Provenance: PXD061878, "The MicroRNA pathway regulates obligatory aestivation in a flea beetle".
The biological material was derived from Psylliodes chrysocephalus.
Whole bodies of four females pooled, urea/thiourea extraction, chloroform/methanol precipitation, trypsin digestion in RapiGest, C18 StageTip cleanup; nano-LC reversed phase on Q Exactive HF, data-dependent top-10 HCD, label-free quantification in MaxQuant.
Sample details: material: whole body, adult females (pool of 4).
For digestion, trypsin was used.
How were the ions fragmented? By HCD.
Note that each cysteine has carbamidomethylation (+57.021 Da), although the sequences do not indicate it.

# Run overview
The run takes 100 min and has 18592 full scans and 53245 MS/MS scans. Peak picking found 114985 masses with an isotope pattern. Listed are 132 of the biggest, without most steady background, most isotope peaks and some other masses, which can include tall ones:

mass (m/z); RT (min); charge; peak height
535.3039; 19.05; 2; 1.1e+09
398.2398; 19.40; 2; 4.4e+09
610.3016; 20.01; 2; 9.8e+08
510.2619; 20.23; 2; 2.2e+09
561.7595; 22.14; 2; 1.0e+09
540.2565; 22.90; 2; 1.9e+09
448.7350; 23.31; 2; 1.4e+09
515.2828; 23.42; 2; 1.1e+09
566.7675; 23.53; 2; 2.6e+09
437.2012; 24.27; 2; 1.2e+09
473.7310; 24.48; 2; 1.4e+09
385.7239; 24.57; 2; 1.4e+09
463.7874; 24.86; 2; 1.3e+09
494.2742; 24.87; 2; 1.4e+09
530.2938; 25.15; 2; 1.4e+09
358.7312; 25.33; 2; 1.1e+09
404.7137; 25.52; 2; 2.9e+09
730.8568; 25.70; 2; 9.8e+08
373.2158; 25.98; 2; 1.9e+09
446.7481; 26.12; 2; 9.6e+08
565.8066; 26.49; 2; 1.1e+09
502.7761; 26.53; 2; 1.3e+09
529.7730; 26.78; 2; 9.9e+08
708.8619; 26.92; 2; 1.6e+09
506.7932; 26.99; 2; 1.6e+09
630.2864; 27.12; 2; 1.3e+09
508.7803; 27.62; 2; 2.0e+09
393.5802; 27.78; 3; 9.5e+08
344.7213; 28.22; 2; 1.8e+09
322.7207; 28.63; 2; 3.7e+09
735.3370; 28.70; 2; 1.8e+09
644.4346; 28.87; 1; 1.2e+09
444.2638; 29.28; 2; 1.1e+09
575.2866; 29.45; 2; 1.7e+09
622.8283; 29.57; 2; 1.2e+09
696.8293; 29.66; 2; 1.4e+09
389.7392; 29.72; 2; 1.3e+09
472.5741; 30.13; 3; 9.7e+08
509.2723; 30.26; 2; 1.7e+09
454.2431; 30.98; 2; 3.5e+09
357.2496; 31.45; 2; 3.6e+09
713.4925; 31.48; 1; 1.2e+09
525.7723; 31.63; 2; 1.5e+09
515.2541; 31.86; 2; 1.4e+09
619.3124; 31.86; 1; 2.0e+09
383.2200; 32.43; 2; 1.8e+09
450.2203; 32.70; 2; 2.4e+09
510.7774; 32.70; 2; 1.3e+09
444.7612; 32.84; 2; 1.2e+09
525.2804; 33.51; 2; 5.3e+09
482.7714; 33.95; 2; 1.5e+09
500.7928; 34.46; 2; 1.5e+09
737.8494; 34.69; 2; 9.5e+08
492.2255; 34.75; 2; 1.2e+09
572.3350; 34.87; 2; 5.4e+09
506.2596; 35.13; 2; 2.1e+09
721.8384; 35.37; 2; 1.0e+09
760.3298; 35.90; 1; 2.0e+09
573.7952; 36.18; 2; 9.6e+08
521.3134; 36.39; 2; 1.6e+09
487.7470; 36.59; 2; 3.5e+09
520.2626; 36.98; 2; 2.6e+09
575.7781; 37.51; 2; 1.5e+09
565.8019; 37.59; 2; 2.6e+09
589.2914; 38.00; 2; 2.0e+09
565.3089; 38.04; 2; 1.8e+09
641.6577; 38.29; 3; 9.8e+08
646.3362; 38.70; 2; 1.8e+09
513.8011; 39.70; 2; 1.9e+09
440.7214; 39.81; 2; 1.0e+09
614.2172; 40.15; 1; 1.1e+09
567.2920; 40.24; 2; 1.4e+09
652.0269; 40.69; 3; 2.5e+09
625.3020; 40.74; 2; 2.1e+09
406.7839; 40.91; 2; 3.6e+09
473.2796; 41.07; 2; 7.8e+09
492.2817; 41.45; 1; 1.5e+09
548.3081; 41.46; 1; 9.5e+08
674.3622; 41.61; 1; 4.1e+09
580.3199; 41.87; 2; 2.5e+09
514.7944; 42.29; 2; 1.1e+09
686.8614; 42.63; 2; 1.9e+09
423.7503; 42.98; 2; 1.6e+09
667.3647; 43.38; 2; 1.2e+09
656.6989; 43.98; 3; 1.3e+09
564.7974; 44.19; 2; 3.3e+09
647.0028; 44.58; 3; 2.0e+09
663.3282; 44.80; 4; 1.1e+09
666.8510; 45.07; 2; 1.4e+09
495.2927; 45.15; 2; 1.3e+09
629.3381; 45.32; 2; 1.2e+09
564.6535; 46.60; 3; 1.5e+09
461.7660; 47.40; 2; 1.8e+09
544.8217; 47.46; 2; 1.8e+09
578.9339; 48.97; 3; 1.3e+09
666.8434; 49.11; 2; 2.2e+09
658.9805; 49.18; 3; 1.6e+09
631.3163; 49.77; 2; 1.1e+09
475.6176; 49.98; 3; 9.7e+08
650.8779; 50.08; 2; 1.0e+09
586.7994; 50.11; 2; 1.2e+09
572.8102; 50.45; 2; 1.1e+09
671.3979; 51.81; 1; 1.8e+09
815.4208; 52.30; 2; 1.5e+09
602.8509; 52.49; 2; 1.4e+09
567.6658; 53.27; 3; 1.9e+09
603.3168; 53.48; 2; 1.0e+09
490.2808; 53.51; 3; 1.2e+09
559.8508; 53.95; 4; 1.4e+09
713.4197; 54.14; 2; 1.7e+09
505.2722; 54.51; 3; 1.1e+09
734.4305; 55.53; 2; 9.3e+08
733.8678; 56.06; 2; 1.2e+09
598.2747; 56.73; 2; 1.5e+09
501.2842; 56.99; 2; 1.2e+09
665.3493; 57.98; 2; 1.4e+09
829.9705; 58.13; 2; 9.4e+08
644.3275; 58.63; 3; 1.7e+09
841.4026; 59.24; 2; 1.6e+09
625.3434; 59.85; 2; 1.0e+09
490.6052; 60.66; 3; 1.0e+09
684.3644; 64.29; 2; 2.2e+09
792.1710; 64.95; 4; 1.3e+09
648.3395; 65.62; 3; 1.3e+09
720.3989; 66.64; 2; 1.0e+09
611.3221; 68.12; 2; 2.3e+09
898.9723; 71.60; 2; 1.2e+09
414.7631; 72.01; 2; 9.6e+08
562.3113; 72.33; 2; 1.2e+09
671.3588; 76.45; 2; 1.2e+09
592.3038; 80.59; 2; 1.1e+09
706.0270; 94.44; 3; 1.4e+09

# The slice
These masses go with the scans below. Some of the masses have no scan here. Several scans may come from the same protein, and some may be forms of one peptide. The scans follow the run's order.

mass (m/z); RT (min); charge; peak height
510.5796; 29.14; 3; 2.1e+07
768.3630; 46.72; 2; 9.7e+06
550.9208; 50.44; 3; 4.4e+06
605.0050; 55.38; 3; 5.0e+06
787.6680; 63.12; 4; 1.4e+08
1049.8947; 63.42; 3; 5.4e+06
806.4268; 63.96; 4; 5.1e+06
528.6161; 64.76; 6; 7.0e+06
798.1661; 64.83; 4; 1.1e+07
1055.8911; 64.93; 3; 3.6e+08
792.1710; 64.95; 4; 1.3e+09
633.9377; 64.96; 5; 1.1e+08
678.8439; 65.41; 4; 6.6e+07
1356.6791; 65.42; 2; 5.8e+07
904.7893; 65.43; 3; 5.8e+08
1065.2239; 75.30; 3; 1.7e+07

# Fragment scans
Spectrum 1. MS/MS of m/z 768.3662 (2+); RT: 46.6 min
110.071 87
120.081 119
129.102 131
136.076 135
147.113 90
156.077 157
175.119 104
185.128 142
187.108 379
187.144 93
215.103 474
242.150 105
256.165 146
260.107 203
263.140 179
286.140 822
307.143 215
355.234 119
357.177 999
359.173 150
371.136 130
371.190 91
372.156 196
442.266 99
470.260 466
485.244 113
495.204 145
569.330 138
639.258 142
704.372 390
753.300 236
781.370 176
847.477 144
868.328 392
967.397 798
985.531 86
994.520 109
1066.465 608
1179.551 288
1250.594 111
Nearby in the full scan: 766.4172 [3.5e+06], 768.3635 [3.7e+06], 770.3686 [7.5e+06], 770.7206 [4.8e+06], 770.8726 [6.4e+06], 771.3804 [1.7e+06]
Peak annotations:
* 129.102 = y1-H2O
* 147.113 = y1
* 185.128 = int(AL)
* 187.108 = a2
* 215.103 = b2
* 242.150 = int(VAA)
* 256.165 = int(AAL)
* 286.140 = b3
* 307.143 = y2
* 355.234 = int(VAAL)
* 357.177 = b4
* 442.266 = a5
* 470.260 = b5
* 495.204 = y4
* 569.330 = b6
* 639.258 = y6
* 753.300 = y7
* 868.328 = y8
* 967.397 = y9
* 1066.465 = y10
* 1179.551 = y11
* 1250.594 = y12
Candidate: DVAALVVDNGSGMCK, near certain

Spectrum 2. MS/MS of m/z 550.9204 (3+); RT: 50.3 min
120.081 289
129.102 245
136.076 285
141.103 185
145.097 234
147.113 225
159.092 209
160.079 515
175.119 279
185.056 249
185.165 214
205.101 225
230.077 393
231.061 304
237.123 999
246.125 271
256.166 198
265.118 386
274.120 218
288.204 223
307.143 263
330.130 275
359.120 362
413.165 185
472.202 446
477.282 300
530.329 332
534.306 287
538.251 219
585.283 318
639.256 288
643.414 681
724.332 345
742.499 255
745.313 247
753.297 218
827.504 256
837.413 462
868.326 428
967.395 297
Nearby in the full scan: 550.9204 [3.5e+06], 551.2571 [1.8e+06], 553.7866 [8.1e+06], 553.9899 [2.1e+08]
Against scan 1, this peptide measures about 115.02 Da heavier. Recurring here: scan 1's y1, y2, y6, y7, y8 and y9. Shifted by that mass: that scan's b2 to 330.130 (b3 here), b4 to 472.202 (b5 here), b5 to 585.283 (b6 here).
Peak annotations:
* 129.102 = y1-H2O
* 147.113 = y1
* 231.061 = b2
* 256.166 = int(AAL)
* 307.143 = y2
* 330.130 = b3
* 472.202 = b5
* 585.283 = b6
* 639.256 = y6
* 753.297 = y7
* 868.326 = y8
* 967.395 = y9
Candidate: DDVAALVVDNGSGMCK, near certain

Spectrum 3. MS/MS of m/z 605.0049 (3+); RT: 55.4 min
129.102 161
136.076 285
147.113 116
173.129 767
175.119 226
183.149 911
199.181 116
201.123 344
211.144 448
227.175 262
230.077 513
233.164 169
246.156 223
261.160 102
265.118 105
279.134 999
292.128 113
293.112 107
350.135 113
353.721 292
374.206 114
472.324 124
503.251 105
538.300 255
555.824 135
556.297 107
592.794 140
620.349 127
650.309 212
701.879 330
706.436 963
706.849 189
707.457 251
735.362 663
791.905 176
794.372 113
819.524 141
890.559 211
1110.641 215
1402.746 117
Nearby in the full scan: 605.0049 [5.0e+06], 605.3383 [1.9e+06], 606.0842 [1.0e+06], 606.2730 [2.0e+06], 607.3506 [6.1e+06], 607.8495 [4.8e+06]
Peak annotations:
* 136.076 = immonium Y
* 173.129 = a2
* 175.119 = y1
* 201.123 = b2
* 292.128 = int(GYA)
* 350.135 = int(YEG)
* 353.721 = y6 2+
* 374.206 = int(PIY)
* 472.324 = y4
* 503.251 = int(PIYE)
* 538.300 = y14 3+
* 555.824 = y10 2+
* 620.349 = y11 2+
* 701.879 = y12 2+
* 706.436 = y6
* 819.524 = y7
* 890.559 = y8
* 1110.641 = y10
* 1402.746 = y12
Candidate: TVPIYEGYALPHAILR, near certain

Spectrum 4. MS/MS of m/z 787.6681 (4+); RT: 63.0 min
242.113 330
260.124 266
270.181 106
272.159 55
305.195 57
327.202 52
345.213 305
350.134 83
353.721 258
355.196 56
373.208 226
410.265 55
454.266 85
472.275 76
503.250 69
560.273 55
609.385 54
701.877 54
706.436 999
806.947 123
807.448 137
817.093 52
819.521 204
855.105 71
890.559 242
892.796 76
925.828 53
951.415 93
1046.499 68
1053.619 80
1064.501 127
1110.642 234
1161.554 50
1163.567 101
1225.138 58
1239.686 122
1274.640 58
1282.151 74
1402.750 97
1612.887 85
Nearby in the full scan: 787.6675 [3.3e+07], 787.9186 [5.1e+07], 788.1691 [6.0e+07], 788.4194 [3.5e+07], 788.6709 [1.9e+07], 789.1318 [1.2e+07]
Peak annotations:
* 242.113 = b3-H2O
* 260.124 = b3
* 270.181 = int(GIV)
* 272.159 = int(TGI)
* 305.195 = y5 2+
* 345.213 = a4
* 350.134 = int(YEG)
* 353.721 = y6 2+
* 355.196 = b4-H2O
* 373.208 = b4
* 410.265 = y7 2+
* 454.266 = b5-H2O
* 472.275 = b5
* 503.250 = int(PIYE)
* 560.273 = int(PIYEG)
* 609.385 = y5
* 701.877 = y12 2+
* 706.436 = y6
* 806.947 = y14 2+
* 807.448 = y14 2+ iso1
* 819.521 = y7
* 855.105 = y24 3+
* 890.559 = y8
* 925.828 = y26 3+
* 1053.619 = y9
* 1110.642 = y10
* 1239.686 = y11
* 1282.151 = y24 2+
* 1402.750 = y12
* 1612.887 = y14
Candidate: TTGIVLDSGD[Dehydrated]GVTHTVPIYEGYALPHAILR, long shot / TTGIVLD[Dehydrated]SGDGVTHTVPIYEGYALPHAILR, long shot / TTGIVLDSGDGVTHT[Dehydrated]VPIYEGYALPHAILR, long shot / TTGIVLDSGDGVT[Dehydrated]HTVPIYEGYALPHAILR, long shot

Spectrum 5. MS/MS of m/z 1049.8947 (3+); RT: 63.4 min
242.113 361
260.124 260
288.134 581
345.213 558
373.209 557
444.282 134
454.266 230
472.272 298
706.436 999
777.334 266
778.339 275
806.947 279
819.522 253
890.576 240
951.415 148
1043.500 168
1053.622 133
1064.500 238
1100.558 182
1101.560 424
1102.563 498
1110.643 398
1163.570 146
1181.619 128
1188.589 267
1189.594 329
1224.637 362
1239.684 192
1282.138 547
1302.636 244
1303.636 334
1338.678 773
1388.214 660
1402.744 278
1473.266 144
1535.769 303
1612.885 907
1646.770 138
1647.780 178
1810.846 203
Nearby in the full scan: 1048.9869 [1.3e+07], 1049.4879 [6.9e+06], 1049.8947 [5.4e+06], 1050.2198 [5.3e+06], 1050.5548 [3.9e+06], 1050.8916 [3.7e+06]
Peak annotations:
* 242.113 = b3-H2O
* 260.124 = b3
* 345.213 = y6-NH3 2+
* 373.209 = b4
* 444.282 = a5
* 454.266 = b5-H2O
* 472.272 = b5
* 706.436 = y6
* 806.947 = y14 2+
* 819.522 = y7
* 1053.622 = y9
* 1110.643 = y10
* 1224.637 = y23 2+
* 1239.684 = y11
* 1282.138 = y24 2+
* 1338.678 = b26 2+
* 1388.214 = y26 2+
* 1402.744 = y12
* 1473.266 = y28 2+
* 1535.769 = b16
* 1612.885 = y14
Candidate: TTGIVLDSGD[Dehydrated]GVTHTVPIYEGYALPHAILR, long shot / TTGIVLDSGDGVTHT[Dehydrated]VPIYEGYALPHAILR, long shot / TTGIVLDSGDGVT[Dehydrated]HTVPIYEGYALPHAILR, long shot

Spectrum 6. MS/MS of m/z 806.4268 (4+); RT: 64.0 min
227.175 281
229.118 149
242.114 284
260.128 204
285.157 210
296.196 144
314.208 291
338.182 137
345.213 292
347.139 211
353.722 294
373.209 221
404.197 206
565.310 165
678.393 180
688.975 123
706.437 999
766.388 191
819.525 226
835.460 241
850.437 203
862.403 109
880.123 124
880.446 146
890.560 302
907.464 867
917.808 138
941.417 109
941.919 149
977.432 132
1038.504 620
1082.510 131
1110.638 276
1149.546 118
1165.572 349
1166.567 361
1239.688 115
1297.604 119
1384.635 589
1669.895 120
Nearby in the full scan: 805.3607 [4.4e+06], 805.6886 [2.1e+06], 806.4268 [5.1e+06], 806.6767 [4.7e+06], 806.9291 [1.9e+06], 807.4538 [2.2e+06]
Peak annotations: nothing assigned
Candidate: no peptide assigned

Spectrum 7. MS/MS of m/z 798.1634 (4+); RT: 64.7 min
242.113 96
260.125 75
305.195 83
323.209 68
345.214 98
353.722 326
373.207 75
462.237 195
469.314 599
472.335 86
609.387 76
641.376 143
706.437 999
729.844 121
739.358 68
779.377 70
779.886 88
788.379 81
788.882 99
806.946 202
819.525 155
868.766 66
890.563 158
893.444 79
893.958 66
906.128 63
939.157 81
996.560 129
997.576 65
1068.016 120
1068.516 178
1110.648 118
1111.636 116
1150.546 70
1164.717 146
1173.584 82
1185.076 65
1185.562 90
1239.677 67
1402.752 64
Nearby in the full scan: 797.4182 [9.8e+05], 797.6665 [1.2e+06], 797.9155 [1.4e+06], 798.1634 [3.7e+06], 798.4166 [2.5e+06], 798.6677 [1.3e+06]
Peak annotations:
* 242.113 = b3-H2O
* 260.125 = b3
* 305.195 = y5 2+
* 345.214 = y6-NH3 2+
* 353.722 = y6 2+
* 373.207 = b4
* 609.387 = y5
* 706.437 = y6
* 806.946 = y14 2+
* 819.525 = y7
* 890.563 = y8
* 1110.648 = y10
* 1150.546 = b22 2+
* 1173.584 = y21 2+
* 1239.677 = y11
* 1402.752 = y12
Candidate: TTGIVLDSGDGVTHTVPIYEGYALPHAILR with an aluminium ion in place of three protons (+23.958 Da) (unlocalised), toss-up

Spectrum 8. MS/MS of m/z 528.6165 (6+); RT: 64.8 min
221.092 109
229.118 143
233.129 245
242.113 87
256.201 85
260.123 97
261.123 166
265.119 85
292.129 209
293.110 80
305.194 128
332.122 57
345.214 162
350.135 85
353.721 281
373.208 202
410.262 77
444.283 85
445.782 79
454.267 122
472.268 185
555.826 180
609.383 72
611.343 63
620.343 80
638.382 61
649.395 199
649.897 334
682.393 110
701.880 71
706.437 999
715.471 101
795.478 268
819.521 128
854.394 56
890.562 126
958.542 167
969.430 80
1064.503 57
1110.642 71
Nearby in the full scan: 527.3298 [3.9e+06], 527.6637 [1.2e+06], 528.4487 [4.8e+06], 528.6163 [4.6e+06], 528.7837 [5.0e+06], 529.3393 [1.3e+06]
Peak annotations:
* 221.092 = int(GY)
* 229.118 = int(LD)
* 242.113 = b3-H2O
* 260.123 = b3
* 292.129 = int(GYA)
* 305.194 = y5 2+
* 332.122 = int(YEG-H2O)
* 345.214 = y6-NH3 2+
* 350.135 = int(YEG)
* 353.721 = y6 2+
* 373.208 = b4
* 410.262 = y7 2+
* 444.283 = a5
* 445.782 = y8 2+
* 454.267 = b5-H2O
* 472.268 = b5
* 555.826 = y10 2+
* 609.383 = y5
* 611.343 = y11-H2O 2+
* 620.343 = y11 2+
* 701.880 = y12 2+
* 706.437 = y6
* 819.521 = y7
* 890.562 = y8
* 1110.642 = y10
Candidate: TTGIVLDSGDGVTHTVPIYEGYALPHAILR isolated at M+1, very likely

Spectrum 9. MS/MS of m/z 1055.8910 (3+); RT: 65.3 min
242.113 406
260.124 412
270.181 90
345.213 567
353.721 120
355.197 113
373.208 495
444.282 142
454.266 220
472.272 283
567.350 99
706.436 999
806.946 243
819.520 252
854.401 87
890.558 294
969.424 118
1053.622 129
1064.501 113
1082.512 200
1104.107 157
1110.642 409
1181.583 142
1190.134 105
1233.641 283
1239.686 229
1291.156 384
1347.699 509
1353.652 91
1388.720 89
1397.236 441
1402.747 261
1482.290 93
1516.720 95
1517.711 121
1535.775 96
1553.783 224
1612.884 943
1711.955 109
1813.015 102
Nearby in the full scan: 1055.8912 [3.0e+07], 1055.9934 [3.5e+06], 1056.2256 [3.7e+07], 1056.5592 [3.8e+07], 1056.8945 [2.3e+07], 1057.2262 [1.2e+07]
Relative to scan 3, the neutral mass is about 1352.66 Da heavier. The peaks in common include that scan's y6, y6 2+, y7, y8, y10 and y12. Moved by the same mass: scan 3's b2 to 1553.783 (b16 here).
Peak annotations:
* 242.113 = b3-H2O
* 260.124 = b3
* 270.181 = int(GIV)
* 345.213 = a4
* 353.721 = y6 2+
* 355.197 = b4-H2O
* 373.208 = b4
* 454.266 = b5-H2O
* 567.350 = b6-H2O
* 706.436 = y6
* 806.946 = y14 2+
* 819.520 = y7
* 890.558 = y8
* 1053.622 = y9
* 1104.107 = y20 2+
* 1110.642 = y10
* 1190.134 = y22 2+
* 1233.641 = y23 2+
* 1239.686 = y11
* 1291.156 = y24 2+
* 1388.720 = y26-NH3 2+
* 1397.236 = y26 2+
* 1402.747 = y12
* 1482.290 = y28 2+
* 1535.775 = b16-H2O
* 1553.783 = b16
* 1612.884 = y14
* 1711.955 = y15
* 1813.015 = y16
Candidate: TTGIVLDSGDGVTHTVPIYEGYALPHAILR, near certain

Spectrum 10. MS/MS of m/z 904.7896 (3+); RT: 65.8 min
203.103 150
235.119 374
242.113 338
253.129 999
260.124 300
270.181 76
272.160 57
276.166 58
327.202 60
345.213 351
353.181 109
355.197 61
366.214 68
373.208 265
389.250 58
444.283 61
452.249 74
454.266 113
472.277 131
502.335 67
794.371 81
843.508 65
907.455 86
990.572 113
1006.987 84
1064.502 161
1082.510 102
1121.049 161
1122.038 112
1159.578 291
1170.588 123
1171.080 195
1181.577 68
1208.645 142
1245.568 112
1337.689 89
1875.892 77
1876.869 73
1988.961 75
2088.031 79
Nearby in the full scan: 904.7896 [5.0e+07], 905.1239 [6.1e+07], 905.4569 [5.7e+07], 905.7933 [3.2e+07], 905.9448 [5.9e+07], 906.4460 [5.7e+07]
Against scan 9, this peptide measures about 453.30 Da lighter. Shared peaks include scan 9's b3 and b4. Moved by the same mass, divided by the ion's charge: scan 9's y6 to 253.129 (y2 here), y7 to 366.214 (y3 here), y14 to 1159.578 (y10 here), y23 2+ to 1006.987 (y19 2+ here), y24 2+ to 1064.502 (y20 2+ here).
Peak annotations:
* 203.103 = b2
* 235.119 = y2-H2O
* 242.113 = b3-H2O
* 253.129 = y2
* 260.124 = b3
* 270.181 = int(GIV)
* 272.160 = int(TGI)
* 345.213 = a4
* 355.197 = b4-H2O
* 366.214 = y3
* 373.208 = b4
* 444.283 = a5
* 454.266 = b5-H2O
* 472.277 = b5
* 1006.987 = y19 2+
* 1064.502 = y20 2+
* 1121.049 = y21 2+
* 1159.578 = y10
* 1170.588 = y22 2+
* 1171.080 = y22 2+ iso1
Candidate: TTGIVLDSGDGVTHTVPIYEGYALPH, very likely

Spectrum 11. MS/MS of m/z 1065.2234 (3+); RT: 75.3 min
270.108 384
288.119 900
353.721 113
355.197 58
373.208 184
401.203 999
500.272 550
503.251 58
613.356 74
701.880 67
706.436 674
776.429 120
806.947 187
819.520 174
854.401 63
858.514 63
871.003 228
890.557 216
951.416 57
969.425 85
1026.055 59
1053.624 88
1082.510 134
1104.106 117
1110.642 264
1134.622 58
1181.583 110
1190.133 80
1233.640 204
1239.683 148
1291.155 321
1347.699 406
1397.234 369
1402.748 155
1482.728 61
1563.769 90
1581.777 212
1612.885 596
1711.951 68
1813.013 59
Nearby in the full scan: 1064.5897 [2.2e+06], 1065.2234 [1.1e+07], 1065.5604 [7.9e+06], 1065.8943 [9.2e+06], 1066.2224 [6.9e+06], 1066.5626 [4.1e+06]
Relative to scan 9, the neutral mass is about 28.00 Da heavier. Shared peaks include that scan's y14 2+, y15, y16, y20 2+, y22 2+, y23 2+, y24 2+ and y26 2+. Moved by the same mass: scan 9's b3 to 288.119, b4 to 401.203, b16 to 1581.777.
Peak annotations:
* 270.108 = b3-H2O
* 288.119 = b3
* 353.721 = y6 2+
* 373.208 = a4
* 401.203 = b4
* 500.272 = b5
* 503.251 = int(PIYE)
* 613.356 = b6
* 701.880 = y12 2+
* 706.436 = y6
* 806.947 = y14 2+
* 819.520 = y7
* 890.557 = y8
* 1026.055 = y18 2+
* 1053.624 = y9
* 1104.106 = y20 2+
* 1110.642 = y10
* 1190.133 = y22 2+
* 1233.640 = y23 2+
* 1239.683 = y11
* 1291.155 = y24 2+
* 1347.699 = y25 2+
* 1397.234 = y26 2+
* 1402.748 = y12
* 1563.769 = b16-H2O
* 1581.777 = b16
* 1612.885 = y14
* 1711.951 = y15
* 1813.013 = y16
Candidate: [Formyl]-TTGIVLDSGDGVTHTVPIYEGYALPHAILR, likely / T[Formyl]TGIVLDSGDGVTHTVPIYEGYALPHAILR, long shot / TT[Formyl]GIVLDSGDGVTHTVPIYEGYALPHAILR, long shot

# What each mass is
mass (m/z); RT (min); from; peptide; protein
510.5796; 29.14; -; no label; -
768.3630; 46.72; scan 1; DVAALVVDNGSGMCK; Actin (A0A9P0G364)
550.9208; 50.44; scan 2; DDVAALVVDNGSGMCK; Actin (A0A9P0G364)
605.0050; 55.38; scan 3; TVPIYEGYALPHAILR; Actin (A0A9P0G364)
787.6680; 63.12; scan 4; TTGIVLDSGD[Dehydrated]GVTHTVPIYEGYALPHAILR (only a guess); Actin (A0A9P0G364), if the peptide is right
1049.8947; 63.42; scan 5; TTGIVLDSGD[Dehydrated]GVTHTVPIYEGYALPHAILR (only a guess); Actin (A0A9P0G364), if the peptide is right
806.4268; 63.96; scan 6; no label; -
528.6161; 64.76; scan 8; TTGIVLDSGDGVTHTVPIYEGYALPHAILR isolated at M+1; Actin (A0A9P0G364)
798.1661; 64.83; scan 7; TTGIVLDSGDGVTHTVPIYEGYALPHAILR, carrying an aluminium ion in place of three protons (+23.958 Da) at an undetermined site (only a guess); Actin (A0A9P0G364), if the peptide is right
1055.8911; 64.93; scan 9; TTGIVLDSGDGVTHTVPIYEGYALPHAILR; Actin (A0A9P0G364)
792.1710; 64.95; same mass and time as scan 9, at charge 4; TTGIVLDSGDGVTHTVPIYEGYALPHAILR; Actin (A0A9P0G364)
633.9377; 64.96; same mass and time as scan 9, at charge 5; TTGIVLDSGDGVTHTVPIYEGYALPHAILR; Actin (A0A9P0G364)
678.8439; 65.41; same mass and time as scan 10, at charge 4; TTGIVLDSGDGVTHTVPIYEGYALPH; Actin (A0A9P0G364)
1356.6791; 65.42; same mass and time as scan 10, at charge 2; TTGIVLDSGDGVTHTVPIYEGYALPH; Actin (A0A9P0G364)
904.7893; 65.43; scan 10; TTGIVLDSGDGVTHTVPIYEGYALPH; Actin (A0A9P0G364)
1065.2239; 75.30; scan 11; [Formyl]-TTGIVLDSGDGVTHTVPIYEGYALPHAILR (site uncertain); Actin (A0A9P0G364)

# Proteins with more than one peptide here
- Scans 1, 2, 3, 8, 9, 10 and 11: 5 peptides of Actin (PSYICH_LOCUS1990, A0A9P0G364). These scans cover residues 4-19 and 149-178 of its 376 residues. Scans 4, 5 and 7 may belong here too.